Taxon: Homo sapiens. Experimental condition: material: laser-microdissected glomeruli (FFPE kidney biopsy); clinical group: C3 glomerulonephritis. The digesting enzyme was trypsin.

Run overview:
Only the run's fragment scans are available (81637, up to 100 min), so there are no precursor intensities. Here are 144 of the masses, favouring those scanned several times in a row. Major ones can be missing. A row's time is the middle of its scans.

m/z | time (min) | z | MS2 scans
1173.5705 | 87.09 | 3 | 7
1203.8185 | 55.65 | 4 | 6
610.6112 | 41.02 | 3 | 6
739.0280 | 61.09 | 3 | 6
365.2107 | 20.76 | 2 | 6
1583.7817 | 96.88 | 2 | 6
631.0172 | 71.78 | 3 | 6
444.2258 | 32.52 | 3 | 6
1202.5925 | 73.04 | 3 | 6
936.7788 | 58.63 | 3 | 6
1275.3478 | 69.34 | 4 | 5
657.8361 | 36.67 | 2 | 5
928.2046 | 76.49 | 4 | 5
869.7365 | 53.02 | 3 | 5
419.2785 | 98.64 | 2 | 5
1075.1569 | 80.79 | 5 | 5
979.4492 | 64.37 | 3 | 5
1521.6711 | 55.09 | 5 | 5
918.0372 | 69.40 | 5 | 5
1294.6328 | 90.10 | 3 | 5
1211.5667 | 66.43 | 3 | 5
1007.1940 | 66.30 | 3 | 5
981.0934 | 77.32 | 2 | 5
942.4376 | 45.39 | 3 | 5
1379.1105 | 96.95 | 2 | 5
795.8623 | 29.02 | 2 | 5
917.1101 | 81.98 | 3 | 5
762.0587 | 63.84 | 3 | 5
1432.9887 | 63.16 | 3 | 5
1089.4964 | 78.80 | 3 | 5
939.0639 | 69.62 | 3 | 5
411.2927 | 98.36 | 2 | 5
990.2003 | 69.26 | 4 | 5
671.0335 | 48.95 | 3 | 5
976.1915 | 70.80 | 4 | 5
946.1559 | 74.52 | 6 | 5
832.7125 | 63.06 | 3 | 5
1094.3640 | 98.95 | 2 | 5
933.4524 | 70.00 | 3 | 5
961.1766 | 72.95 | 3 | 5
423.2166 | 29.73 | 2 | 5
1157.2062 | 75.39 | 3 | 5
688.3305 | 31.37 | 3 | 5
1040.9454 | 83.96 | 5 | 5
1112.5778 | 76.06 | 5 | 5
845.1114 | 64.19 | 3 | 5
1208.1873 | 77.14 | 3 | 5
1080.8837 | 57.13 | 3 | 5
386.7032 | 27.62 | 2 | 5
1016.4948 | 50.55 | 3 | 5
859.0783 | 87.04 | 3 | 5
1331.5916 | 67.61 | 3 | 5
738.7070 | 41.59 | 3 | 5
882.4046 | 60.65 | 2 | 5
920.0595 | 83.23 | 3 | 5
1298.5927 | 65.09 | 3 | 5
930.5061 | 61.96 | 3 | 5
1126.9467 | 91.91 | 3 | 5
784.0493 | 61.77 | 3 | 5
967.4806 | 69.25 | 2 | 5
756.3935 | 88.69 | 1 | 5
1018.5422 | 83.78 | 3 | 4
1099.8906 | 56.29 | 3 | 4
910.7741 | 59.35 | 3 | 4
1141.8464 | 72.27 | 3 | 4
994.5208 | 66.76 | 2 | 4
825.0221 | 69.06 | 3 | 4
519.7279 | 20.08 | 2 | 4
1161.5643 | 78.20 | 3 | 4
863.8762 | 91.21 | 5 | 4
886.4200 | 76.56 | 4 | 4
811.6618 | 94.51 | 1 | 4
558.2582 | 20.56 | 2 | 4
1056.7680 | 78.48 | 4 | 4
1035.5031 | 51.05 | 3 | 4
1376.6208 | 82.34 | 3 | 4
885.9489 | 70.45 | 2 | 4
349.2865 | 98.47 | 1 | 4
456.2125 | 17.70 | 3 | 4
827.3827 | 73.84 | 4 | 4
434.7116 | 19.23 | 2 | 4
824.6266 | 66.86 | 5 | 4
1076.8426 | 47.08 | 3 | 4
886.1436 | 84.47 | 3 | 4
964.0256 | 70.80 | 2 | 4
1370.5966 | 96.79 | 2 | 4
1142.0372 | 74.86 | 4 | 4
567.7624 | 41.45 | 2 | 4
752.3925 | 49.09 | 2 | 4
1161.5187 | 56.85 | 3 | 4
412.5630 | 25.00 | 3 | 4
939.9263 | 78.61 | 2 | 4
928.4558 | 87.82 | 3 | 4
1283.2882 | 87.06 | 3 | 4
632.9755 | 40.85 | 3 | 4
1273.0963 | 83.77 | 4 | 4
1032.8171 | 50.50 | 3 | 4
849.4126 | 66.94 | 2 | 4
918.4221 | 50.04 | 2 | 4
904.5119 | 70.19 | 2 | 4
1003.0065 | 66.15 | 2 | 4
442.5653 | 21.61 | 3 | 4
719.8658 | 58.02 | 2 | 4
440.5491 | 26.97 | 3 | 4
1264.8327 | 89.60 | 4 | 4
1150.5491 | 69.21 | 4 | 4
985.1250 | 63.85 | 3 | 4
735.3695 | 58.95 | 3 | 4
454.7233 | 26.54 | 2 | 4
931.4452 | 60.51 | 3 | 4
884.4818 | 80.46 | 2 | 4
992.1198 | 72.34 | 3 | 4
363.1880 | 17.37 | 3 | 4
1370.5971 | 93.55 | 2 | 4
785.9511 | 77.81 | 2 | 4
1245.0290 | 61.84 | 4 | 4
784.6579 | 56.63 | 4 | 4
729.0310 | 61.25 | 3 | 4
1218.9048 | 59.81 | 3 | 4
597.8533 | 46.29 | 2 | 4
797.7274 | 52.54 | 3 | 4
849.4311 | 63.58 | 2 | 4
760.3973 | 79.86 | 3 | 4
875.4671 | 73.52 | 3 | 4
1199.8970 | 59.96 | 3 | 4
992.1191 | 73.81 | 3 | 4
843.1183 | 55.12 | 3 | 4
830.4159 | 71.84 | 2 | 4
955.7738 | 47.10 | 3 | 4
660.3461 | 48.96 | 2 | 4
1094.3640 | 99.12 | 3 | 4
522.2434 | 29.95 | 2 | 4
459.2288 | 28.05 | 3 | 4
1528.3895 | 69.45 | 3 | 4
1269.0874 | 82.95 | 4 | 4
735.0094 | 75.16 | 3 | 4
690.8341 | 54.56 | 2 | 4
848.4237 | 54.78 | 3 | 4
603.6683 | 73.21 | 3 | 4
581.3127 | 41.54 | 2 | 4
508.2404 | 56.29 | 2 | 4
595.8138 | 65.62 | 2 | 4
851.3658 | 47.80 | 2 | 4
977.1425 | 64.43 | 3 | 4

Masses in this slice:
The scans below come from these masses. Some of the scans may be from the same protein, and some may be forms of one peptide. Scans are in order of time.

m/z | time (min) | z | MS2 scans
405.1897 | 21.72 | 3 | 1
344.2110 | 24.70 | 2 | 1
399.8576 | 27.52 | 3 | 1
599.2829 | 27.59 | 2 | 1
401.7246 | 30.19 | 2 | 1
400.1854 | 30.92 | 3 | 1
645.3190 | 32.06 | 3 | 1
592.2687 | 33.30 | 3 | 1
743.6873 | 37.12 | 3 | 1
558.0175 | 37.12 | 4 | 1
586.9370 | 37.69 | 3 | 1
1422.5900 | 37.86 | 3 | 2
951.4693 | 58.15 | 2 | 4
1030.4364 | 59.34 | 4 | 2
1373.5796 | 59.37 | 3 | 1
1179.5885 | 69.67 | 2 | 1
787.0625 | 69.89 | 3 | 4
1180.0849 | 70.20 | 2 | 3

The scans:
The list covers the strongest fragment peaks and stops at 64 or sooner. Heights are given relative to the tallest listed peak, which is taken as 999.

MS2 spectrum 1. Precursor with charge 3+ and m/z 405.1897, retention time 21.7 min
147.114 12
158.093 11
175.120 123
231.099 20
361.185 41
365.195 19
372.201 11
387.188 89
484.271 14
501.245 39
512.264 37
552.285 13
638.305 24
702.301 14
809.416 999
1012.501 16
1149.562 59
Putative peptide: HGGLFHENM(+15.99)R
Probability: 90%
Next best: n/a
Fragment ions:
175.120	y1+
501.245	y8-H2O++
512.264	b5+
638.305	y5-CH4SO+
365.195	b4+
1012.501	y9-CH4SO+
702.301	y5+
372.201	y3-CH4SO+
158.093	y1-NH3+

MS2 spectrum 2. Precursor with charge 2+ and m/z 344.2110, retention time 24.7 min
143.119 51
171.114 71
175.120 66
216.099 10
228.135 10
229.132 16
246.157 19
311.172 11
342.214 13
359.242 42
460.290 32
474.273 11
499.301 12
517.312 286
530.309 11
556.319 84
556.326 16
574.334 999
Putative peptide: LGGTLAR
Probability: 99%
Next best: n/a
Fragment ions:
574.334	y6+
517.312	y5+
556.319	y6-H2O+
171.114	b2+
175.120	y1+
143.119	a2+
359.242	y3+
460.290	y4+
246.157	y2+
229.132	y2-NH3+
342.214	y3-NH3+
499.301	y5-H2O+
311.172	b4-H2O+
216.099	int GGT
228.135	b3+

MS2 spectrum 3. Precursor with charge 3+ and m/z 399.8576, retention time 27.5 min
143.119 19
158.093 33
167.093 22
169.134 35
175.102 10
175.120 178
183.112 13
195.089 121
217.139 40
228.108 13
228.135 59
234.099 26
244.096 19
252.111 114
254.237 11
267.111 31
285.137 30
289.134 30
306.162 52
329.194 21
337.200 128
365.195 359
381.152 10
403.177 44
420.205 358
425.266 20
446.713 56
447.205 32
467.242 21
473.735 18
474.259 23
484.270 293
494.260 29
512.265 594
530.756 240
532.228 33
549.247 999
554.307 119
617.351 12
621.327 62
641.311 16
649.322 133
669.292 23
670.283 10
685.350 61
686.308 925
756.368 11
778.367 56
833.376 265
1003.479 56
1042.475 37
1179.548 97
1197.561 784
Relative to scan 1, the neutral mass is about 16.00 Da lighter. The peaks in common include scan 1's b4+, b5+ and y1+. Shifted by that mass: scan 1's y5+ to 686.308.
Putative peptide: HGGLFHENMR
Probability: 99%
Next best: n/a
Fragment ions:
549.247	y4+
686.308	y5+
1197.561	precursor+
512.265	b5+
365.195	b4+
420.205	y3+
484.270	a5+
833.376	y6+
530.756	y9++
175.120	y1+
649.322	b6+
337.200	a4+
195.089	b2+
252.111	b3+
621.327	a6+
228.135	int GGL
1003.479	y8+
778.367	b7+
446.713	b8++
306.162	y2+
403.177	y3-NH3+
158.093	y1-NH3+
267.111	int HE
285.137	int FH
289.134	y2-NH3+
234.099	b3-H2O+
167.093	a2+
244.096	int EN
473.735	y7++
381.152	int HEN

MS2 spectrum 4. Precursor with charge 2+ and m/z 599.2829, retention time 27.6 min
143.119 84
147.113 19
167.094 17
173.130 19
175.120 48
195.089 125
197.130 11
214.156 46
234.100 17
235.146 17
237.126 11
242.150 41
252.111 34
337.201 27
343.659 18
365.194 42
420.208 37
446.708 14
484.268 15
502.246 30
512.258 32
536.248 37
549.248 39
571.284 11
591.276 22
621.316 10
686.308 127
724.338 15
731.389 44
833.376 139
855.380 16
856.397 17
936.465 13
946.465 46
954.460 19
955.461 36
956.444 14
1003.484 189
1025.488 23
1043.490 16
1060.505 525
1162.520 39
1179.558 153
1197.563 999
The same neutral mass as scan 3, in a different charge state and at about the same time. The peaks in common include scan 3's b5+, b8++, y1+, y3+, y4+, y5+, y6+ and y8+.
Putative peptide: HGGLFHENMR
Probability: 99%
Next best: n/a
Fragment ions:
1197.563	precursor+
1060.505	y9+
1003.484	y8+
833.376	y6+
686.308	y5+
195.089	b2+
175.120	y1+
946.465	y7+
365.194	b4+
549.248	y4+
420.208	y3+
252.111	b3+
512.258	b5+
502.246	y8++
337.201	a4+
343.659	y5++
167.094	a2+
234.100	b3-H2O+
1043.490	y9-NH3+
484.268	a5+
446.708	b8++

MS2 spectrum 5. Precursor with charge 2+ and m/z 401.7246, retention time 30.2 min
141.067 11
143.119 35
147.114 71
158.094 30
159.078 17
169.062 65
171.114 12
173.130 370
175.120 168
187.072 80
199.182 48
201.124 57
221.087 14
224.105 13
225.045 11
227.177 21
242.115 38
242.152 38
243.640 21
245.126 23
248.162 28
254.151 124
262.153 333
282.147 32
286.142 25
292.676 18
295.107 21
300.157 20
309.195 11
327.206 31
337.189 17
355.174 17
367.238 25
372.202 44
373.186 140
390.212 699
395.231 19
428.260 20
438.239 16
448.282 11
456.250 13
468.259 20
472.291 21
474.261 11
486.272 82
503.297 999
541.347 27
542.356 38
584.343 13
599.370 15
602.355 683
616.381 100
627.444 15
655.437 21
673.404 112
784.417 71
Putative peptide: EGILQSR
Probability: 99%
Next best: n/a
Fragment ions:
503.297	y4+
390.212	y3+
262.153	y2+
175.120	y1+
373.186	y3-NH3+
673.404	y6+
616.381	y5+
486.272	y4-NH3+
187.072	b2+
169.062	b2-H2O+
199.182	int IL-CO
372.202	y3-H2O+
242.152	int LQ
143.119	int GI-CO
282.147	b3-H2O+
158.094	y1-NH3+
245.126	y2-NH3+
227.177	int IL
243.640	y4-NH3++
300.157	b3+
395.231	b4-H2O+
159.078	a2+
171.114	int GI

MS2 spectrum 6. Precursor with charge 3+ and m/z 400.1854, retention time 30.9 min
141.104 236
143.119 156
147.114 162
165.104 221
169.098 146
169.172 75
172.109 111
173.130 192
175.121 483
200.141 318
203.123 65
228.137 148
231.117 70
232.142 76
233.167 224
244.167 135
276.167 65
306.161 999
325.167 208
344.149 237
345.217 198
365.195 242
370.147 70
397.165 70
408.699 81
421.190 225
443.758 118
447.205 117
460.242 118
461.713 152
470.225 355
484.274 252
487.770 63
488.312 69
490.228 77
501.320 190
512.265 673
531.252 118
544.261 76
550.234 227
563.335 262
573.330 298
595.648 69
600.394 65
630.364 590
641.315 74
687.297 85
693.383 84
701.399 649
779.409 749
Against scan 4, the neutral mass is about 0.98 Da heavier. Shared peaks include scan 4's b4+, b5+ and y1+. Moved by the same mass, divided by the ion's charge: scan 4's b8++ to 447.205, y3+ to 421.190, y4+ to 550.234, y5+ to 687.297, y5++ to 344.149.
Putative peptide: HGGLFHEN(+0.98)MR
Probability: 99%
Next best: n/a
Fragment ions:
306.161	y2+
512.265	b5+
175.121	y1+
484.274	a5+
365.195	b4+
344.149	y5++
550.234	y4+
421.190	y3+
325.167	b6++
228.137	int GGL
531.252	y9++
447.205	b8++
687.297	y5+

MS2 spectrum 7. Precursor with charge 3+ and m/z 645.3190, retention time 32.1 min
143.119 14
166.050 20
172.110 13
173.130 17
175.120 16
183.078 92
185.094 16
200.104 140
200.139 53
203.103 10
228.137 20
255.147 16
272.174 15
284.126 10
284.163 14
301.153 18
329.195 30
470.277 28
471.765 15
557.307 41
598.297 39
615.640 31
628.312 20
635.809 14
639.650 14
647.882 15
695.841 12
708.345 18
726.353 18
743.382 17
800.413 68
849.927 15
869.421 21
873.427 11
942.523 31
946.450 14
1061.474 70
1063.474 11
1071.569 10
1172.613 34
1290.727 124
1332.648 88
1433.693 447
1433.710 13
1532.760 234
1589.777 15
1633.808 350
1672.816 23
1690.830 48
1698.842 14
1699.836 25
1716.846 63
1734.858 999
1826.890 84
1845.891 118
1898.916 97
Putative peptide: AQTTVTC(+57.02)TEK(+14.02)GWSPTPR
Probability: 90%
Next best: n/a
Fragment ions:
1734.858	y15+
1433.693	y12+
1633.808	y14+
1532.760	y13+
200.104	b2+
1845.891	y16-NH3+
183.078	b2-NH3+
1332.648	y11+
800.413	y7+
1716.846	y15-H2O+
200.139	int K(+14.02)G
557.307	y5+
1172.613	y10+
942.523	y8+
470.277	y4+
301.153	b3+
708.345	y12-H2O++
743.382	y6+
185.094	int SP
255.147	y2-NH3+
175.120	y1+
471.765	y8++
272.174	y2+
639.650	precursor-NH3+++
172.110	a2+
203.103	int TT
284.126	b3-NH3+
1071.569	y9+

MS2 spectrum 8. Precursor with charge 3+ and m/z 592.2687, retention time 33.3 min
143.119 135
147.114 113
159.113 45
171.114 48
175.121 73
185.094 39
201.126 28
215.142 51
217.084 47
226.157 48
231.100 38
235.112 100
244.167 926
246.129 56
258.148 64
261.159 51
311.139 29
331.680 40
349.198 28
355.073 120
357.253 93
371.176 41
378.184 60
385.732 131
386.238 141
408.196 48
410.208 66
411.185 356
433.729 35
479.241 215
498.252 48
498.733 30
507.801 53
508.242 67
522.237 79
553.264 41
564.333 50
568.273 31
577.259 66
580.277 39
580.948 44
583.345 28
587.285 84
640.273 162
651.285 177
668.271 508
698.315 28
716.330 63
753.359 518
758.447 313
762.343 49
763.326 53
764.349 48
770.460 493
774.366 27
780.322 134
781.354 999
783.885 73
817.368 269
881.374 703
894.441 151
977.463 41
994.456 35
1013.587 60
Putative peptide: C(+57.02)IHPC(+57.02)IITEENM(+15.99)NK
Probability: 99%
Next best: n/a
Fragment ions:
781.354	b6+
881.374	y7+
753.359	a6+
668.271	b5+
411.185	b3+
651.285	y5+
640.273	a5+
894.441	b7+
780.322	y6+
147.114	y1+
587.285	y5-CH4SO+
522.237	y4+
508.242	b4+
716.330	y6-CH4SO+
246.129	a2+
215.142	int IT
261.159	y2+
498.252	b8++
408.196	y3+
371.176	int PC(+57.02)I
977.463	b8-H2O+
231.100	int TE
994.456	y8+

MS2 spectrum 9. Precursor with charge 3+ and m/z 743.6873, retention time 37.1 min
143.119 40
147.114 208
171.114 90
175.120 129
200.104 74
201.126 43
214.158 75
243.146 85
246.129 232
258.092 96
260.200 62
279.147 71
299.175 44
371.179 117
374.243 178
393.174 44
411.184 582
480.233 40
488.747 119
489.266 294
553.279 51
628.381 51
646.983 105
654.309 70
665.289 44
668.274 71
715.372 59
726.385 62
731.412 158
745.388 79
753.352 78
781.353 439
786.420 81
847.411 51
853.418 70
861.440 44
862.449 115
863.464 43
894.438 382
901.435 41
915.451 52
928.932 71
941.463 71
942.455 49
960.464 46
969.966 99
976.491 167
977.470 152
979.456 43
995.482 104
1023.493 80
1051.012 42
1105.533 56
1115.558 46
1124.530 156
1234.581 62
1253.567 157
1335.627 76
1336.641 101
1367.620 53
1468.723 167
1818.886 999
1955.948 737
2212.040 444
Compared with scan 8, this peptide measures about 454.26 Da heavier. Recurring here: scan 8's b3+, b5+, b6+, b7+ and y1+. Moved by the same mass: that scan's y3+ to 862.449 (y7+ here), y4+ to 976.491 (y8+ here), y5+ to 1105.533 (y9+ here), y6+ to 1234.581 (y10+ here), y7+ to 1335.627 (y11+ here).
Putative peptide: C(+57.02)IHPC(+57.02)IITEENMNKN(+0.98)NIK
Probability: 95%
Next best: n/a
Fragment ions:
1818.886	y15+
1955.948	y16+
411.184	b3+
781.353	b6+
894.438	b7+
489.266	y4+
246.129	a2+
147.114	y1+
374.243	y3+
976.491	y8+
731.412	y6+
1253.567	b10+
1124.530	b9+
977.470	b8-H2O+
488.747	y8++
371.179	int PC(+57.02)I
862.449	y7+
995.482	b8+
1336.641	y11+ isotope
969.966	y16-NH3++
258.092	int PC(+57.02)
243.146	int NK
1335.627	y11+
668.274	b5+
260.200	y2+
1234.581	y10+
1105.533	y9+
1367.620	b11+
553.279	y9++
393.174	b3-H2O+
901.435	y15-NH3++
480.233	y8-NH3++

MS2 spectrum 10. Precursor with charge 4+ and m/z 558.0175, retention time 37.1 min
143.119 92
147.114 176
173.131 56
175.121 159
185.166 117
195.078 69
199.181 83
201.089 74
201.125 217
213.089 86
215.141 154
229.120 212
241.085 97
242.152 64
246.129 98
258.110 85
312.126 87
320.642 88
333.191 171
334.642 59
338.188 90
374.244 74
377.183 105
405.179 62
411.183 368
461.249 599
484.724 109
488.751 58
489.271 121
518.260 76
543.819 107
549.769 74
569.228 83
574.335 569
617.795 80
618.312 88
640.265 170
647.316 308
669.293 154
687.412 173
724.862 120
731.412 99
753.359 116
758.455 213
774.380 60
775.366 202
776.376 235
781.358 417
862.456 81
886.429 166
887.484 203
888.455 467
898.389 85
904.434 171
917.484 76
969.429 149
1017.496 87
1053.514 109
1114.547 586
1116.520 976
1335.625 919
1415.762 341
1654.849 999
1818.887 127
Same neutral mass as scan 9, in a different charge state and at about the same time. The peaks in common include scan 9's y1+, y3+, y4+, y6+, y7+, y8++, y11+ and y15+.
Putative peptide: C(+57.02)IHPC(+57.02)IITEENMNKN(+0.98)NIK
Probability: 90%
Next best: C(+57.02)IHPC(+57.02)IITEENMNKNN(+0.98)IK - 5%
Fragment ions under the best match:
1335.625	y11+
781.358	b6+
411.183	b3+
147.114	y1+
1818.887	y15+
489.271	y4+
724.862	y12++
753.359	a6+
731.412	y6+
246.129	a2+
862.456	y7+
617.795	y10++
374.244	y3+
334.642	b5++
488.751	y8++

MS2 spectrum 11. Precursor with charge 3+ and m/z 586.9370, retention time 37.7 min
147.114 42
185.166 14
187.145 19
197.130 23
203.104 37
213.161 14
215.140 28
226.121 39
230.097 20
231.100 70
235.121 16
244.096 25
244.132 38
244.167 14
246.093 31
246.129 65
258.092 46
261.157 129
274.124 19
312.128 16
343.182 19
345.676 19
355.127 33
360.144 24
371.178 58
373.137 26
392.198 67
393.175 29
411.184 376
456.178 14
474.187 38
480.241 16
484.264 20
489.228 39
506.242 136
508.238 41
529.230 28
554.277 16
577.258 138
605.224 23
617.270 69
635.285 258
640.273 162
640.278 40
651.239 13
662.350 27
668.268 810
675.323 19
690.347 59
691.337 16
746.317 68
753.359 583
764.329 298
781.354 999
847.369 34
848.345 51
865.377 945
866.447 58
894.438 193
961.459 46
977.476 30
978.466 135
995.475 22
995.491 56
Against scan 8, the neutral mass is about 16.00 Da lighter. The peaks in common include that scan's b3+, b4+, b5+, b6+, b7+, y1+ and y2+. Moved by the same mass: scan 8's y3+ to 392.198, y4+ to 506.242, y5+ to 635.285, y6+ to 764.329, y7+ to 865.377.
Putative peptide: C(+57.02)IHPC(+57.02)IITEENMNK
Probability: 99%
Next best: n/a
Fragment ions:
781.354	b6+
865.377	y7+
668.268	b5+
753.359	a6+
411.184	b3+
764.329	y6+
635.285	y5+
894.438	b7+
640.273	a5+
506.242	y4+
978.466	y8+
261.157	y2+
231.100	int TE
617.270	y5-H2O+
746.317	y6-H2O+
392.198	y3+
246.129	a2+
371.178	int PC(+57.02)I
866.447	a7+
995.491	b8+
848.345	y7-NH3+
258.092	int PC(+57.02)
147.114	y1+
508.238	b4+
474.187	int TEEN
244.132	y2-NH3+
203.104	int TE-CO
847.369	y7-H2O+
355.127	int EEN-H2O
246.093	int NM
977.476	b8-H2O+
393.175	b3-H2O+
215.140	int IT
373.137	int EEN
244.096	int EN
360.144	int TEE
197.130	int IT-H2O
484.264	int PC(+57.02)II
230.097	int PC(+57.02)-CO
187.145	int IT-CO
274.124	b2+
480.241	a4+
235.121	int HP

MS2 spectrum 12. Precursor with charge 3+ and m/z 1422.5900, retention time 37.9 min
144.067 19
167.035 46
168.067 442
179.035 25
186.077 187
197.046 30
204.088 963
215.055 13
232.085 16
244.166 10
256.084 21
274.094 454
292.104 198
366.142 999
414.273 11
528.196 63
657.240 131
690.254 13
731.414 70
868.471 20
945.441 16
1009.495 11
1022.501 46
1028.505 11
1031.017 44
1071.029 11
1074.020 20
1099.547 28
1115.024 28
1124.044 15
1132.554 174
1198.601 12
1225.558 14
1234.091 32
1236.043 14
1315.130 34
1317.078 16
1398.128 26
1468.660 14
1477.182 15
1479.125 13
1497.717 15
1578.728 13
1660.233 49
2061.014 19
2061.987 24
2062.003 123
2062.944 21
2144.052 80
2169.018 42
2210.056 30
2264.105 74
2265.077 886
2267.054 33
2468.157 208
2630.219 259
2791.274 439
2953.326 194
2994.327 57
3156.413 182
Putative peptide: FVQGN(+2204.77)STEVAC(+57.02)HPGYGLPK
Probability: 90%
Next best: n/a
Fragment ions:
366.142	HexHexNAc
204.088	HexNAc
274.094	NeuAc-H2O
168.067	HexNAc-2H2O
2791.274	Y4+
292.104	NeuAc
2953.326	Y5+
186.077	HexNAc-H2O
1132.554	Y1++
657.240	HexHexNAcNeuAc
2264.105	Y1+
731.414	y7+
528.196	Hex2HexNAc
1031.017	Y0++
1234.091	Y2++
1099.547	y10+
868.471	y8+
2061.014	Y0+
144.067	HexNAc fragment
945.441	b9-NH3+
1497.717	y14-H2O+
1477.182	Y5++
1198.601	y11+
1028.505	y9+
414.273	y4+
244.166	y2+

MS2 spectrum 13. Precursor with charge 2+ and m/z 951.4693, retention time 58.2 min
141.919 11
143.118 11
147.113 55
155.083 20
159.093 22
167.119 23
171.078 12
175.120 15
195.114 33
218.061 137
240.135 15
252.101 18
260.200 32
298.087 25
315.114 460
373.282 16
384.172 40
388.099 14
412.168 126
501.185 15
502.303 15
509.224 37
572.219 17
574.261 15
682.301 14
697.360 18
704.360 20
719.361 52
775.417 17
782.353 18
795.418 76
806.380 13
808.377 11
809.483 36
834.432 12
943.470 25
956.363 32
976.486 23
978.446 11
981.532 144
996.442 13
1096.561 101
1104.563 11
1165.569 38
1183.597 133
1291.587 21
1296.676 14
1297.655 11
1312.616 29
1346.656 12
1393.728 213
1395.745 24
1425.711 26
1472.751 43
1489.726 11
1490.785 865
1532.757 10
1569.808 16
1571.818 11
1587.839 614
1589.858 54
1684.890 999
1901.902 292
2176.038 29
Putative peptide: C(+57.02)GPPPPISN(+0.98)GDTTSFLLK
Probability: 99%
Next best: n/a
Fragment ions:
1684.890	y16+
1490.785	y14+
1587.839	y15+
315.114	b3+
1393.728	y13+
981.532	y9+
218.061	b2+
1183.597	y11+
412.168	b4+
1096.561	y10+
147.113	y1+
719.361	b7+
384.172	a4+
509.224	b5+
809.483	y7+
195.114	int PP
260.200	y2+
167.119	int PP-CO
155.083	int GP
373.282	y3+
502.303	int PPPPI
1296.676	y12+
834.432	y16-NH3++
978.446	b10+

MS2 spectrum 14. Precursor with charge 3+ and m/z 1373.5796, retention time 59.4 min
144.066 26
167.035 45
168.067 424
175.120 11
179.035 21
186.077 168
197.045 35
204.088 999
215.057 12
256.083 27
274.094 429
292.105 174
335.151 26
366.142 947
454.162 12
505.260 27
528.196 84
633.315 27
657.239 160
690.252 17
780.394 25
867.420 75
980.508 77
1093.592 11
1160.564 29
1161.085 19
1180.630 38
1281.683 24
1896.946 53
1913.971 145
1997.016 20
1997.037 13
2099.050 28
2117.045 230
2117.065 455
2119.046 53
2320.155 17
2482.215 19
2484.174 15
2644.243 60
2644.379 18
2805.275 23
Putative peptide: LGYNAN(+2204.77)TSILSFQAVC(+57.02)R
Probability: 90%
Next best: n/a
Fragment ions:
204.088	HexNAc
366.142	HexHexNAc
274.094	NeuAc-H2O
168.067	HexNAc-2H2O
2117.045	Y1+
292.105	NeuAc
186.077	HexNAc-H2O
657.239	HexHexNAcNeuAc
1913.971	Y0+
528.196	Hex2HexNAc
980.508	y8+
867.420	y7+
2644.243	Y4+
1180.630	y10+
1160.564	Y2++
505.260	y4+
633.315	y5+
335.151	y2+
144.066	HexNAc fragment
780.394	y6+
1281.683	y11+
2482.215	Y3+
2320.155	Y2+
1093.592	y9+
175.120	y1+

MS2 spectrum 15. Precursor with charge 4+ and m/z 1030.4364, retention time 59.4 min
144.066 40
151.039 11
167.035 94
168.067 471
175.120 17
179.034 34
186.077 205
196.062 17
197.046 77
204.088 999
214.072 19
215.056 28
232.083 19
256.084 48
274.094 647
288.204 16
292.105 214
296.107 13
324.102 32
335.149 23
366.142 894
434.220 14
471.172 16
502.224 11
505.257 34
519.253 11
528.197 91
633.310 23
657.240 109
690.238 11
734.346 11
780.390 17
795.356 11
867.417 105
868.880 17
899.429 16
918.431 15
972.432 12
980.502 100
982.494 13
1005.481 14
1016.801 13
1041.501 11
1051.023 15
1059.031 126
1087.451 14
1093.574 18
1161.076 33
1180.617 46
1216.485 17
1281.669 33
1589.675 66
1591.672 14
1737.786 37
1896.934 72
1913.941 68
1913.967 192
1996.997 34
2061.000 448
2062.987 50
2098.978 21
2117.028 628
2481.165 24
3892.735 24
Putative peptide: LGYNAN(+2204.77)TSILSFQAVC(+57.02)R
Probability: 90%
Next best: n/a
Fragment ions:
204.088	HexNAc
366.142	HexHexNAc
274.094	NeuAc-H2O
2117.028	Y1+
168.067	HexNAc-2H2O
292.105	NeuAc
186.077	HexNAc-H2O
1059.031	Y1++
657.240	HexHexNAcNeuAc
867.417	y7+
980.502	y8+
528.197	Hex2HexNAc
1913.941	Y0+
1180.617	y10+
144.066	HexNAc fragment
505.257	y4+
1281.669	b12+
335.149	y2+
633.310	b6+
1093.574	y9+
175.120	y1+
780.390	y6+
434.220	y3+
502.224	b5-NH3+
734.346	b7+
519.253	b5+

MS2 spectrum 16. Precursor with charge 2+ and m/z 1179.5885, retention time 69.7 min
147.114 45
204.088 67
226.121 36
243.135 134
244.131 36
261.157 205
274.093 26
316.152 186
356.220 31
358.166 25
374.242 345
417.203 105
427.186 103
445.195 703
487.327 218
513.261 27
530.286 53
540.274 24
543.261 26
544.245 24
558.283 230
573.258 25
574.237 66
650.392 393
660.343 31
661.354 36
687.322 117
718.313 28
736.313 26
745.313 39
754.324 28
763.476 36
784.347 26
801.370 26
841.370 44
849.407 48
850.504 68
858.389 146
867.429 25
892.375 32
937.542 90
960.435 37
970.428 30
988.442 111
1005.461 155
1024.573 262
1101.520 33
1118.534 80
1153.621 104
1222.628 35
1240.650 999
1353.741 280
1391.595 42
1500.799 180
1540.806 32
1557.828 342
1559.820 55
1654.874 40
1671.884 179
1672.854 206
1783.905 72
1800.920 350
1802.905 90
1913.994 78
Putative peptide: SDIEIENGFISESSSIYILNK
Probability: 99%
Next best: n/a
Fragment ions:
1240.650	y11+
445.195	b4+
650.392	y5+
1800.920	y16+
374.242	y3+
1557.828	y14+
1353.741	y12+
1024.573	y9+
558.283	b5+
487.327	y4+
261.157	y2+
316.152	b3+
1500.799	y13+
1671.884	y15+
1005.461	b9+
858.389	b8+
243.135	int IE
687.322	b6+
988.442	b9-NH3+
417.203	a4+
1153.621	y10+
427.186	b4-H2O+
937.542	y8+
1118.534	b10+
1913.994	y17+
1783.905	y16-NH3+
850.504	y7+
530.286	a5+
147.114	y1+
841.370	b8-NH3+
763.476	y6+
244.131	y2-NH3+
1222.628	y11-H2O+
1101.520	b10-NH3+
1540.806	y14-NH3+
356.220	int IEI
801.370	b7+
784.347	b7-NH3+
358.166	int DIE
540.274	b5-H2O+

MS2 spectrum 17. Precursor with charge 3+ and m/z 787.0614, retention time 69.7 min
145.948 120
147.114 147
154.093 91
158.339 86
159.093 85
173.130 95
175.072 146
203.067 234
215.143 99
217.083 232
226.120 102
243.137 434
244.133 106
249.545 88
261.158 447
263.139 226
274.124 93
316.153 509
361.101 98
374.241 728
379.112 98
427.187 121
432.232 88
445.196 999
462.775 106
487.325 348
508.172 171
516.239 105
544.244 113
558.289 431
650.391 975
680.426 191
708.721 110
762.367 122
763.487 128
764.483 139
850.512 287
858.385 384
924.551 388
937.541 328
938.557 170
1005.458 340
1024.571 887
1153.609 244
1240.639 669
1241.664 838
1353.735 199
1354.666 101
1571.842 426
Putative peptide: SDIEIENGFISESSSIYILNK with an M+1 precursor
Probability: 99%
Next best: n/a
Fragment ions:
445.196	b4+
650.391	y5+
1024.571	y9+
374.241	y3+
1240.639	y11+
316.153	b3+
261.158	y2+
243.137	int IE
558.289	b5+
858.385	b8+
487.325	y4+
1005.458	b9+
937.541	y8+
850.512	y7+
1153.609	y10+
203.067	b2+
217.083	int SE
1353.735	y12+
147.114	y1+
175.072	a2+
763.487	y6+
427.187	b4-H2O+
244.133	y2-NH3+

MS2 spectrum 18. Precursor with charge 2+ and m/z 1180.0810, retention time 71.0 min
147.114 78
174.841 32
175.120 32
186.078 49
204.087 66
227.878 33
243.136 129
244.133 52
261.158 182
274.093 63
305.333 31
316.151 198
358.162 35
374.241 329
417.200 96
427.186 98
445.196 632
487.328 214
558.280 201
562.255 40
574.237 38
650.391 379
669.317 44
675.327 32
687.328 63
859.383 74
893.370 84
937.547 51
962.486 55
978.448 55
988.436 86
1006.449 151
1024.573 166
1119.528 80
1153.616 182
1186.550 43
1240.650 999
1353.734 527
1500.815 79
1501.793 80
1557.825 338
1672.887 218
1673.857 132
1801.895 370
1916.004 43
Compared with scan 16, the neutral mass is about 0.98 Da heavier. The peaks in common include scan 16's y5+, y8+, y9+, y10+, y11+, y12+, y13+ and y14+. Moved by the same mass: that scan's b9+ to 1006.449, b10+ to 1119.528, y16+ to 1801.895.
Putative peptide: SDIEIEN(+0.98)GFISESSSIYILNK
Probability: 99%
Next best: n/a
Fragment ions:
1240.650	y11+
445.196	b4+
1353.734	y12+
650.391	y5+
1801.895	y16+
1557.825	y14+
374.241	y3+
487.328	y4+
558.280	b5+
316.151	b3+
261.158	y2+
1153.616	y10+
1024.573	y9+
1006.449	b9+
243.136	int IE
427.186	b4-H2O+
417.200	a4+
988.436	b9-H2O+
1119.528	b10+
1500.815	y13+
147.114	y1+
687.328	b6+
978.448	a9+
244.133	y2-NH3+
937.547	y8+
669.317	b6-H2O+
358.162	int DIE

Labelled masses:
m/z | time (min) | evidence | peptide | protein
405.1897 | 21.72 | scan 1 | HGGLFHENM(+15.99)R | CFHR3
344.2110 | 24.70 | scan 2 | LGGTLAR | PARVA (or a close relative)
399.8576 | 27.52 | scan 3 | HGGLFHENMR | CFHR3
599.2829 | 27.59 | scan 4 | HGGLFHENMR | CFHR3
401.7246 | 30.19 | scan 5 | EGILQSR | PARVA
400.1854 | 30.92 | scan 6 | HGGLFHEN(+0.98)MR | CFHR3
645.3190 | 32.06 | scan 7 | AQTTVTC(+57.02)TEK(+14.02)GWSPTPR | CFHR3
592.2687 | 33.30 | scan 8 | C(+57.02)IHPC(+57.02)IITEENM(+15.99)NK | CFHR3 (or a close relative)
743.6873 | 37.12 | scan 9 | C(+57.02)IHPC(+57.02)IITEENMNKN(+0.98)NIK | CFHR3
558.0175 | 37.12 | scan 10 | C(+57.02)IHPC(+57.02)IITEENMNKN(+0.98)NIK (site uncertain) | CFHR3
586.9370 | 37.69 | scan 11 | C(+57.02)IHPC(+57.02)IITEENMNK | CFHR3 (or a close relative)
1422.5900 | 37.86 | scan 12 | FVQGN(+2204.77)STEVAC(+57.02)HPGYGLPK | CFHR3
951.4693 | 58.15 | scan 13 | C(+57.02)GPPPPISN(+0.98)GDTTSFLLK | CFHR3 (or a close relative)
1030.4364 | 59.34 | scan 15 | LGYNAN(+2204.77)TSILSFQAVC(+57.02)R | CFHR3
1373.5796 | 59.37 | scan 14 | LGYNAN(+2204.77)TSILSFQAVC(+57.02)R | CFHR3
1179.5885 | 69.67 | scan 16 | SDIEIENGFISESSSIYILNK | CFHR3 (or a close relative)
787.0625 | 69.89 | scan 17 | SDIEIENGFISESSSIYILNK with an M+1 precursor | CFHR3 (or a close relative)
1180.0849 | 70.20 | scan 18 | SDIEIEN(+0.98)GFISESSSIYILNK | CFHR3 (or a close relative)

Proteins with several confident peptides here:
- Scans 1, 3, 4, 6, 7, 8, 9, 10, 11, 12, 13, 14, 15, 16, 17 and 18: 8 peptides of Complement factor H-related protein 3 (CFHR3, Q02985). These scans cover residues 30-39, 104-139, 149-169, 210-227, 264-281 and 304-320 of its 330 residues. 3 of the peptides could also come from a close relative.
- Scans 2 and 5: 2 peptides of Alpha-parvin (PARVA, Q9NVD7). These scans cover residues 33-39 and 222-228 of its 372 residues. 1 of the peptides could also come from a close relative.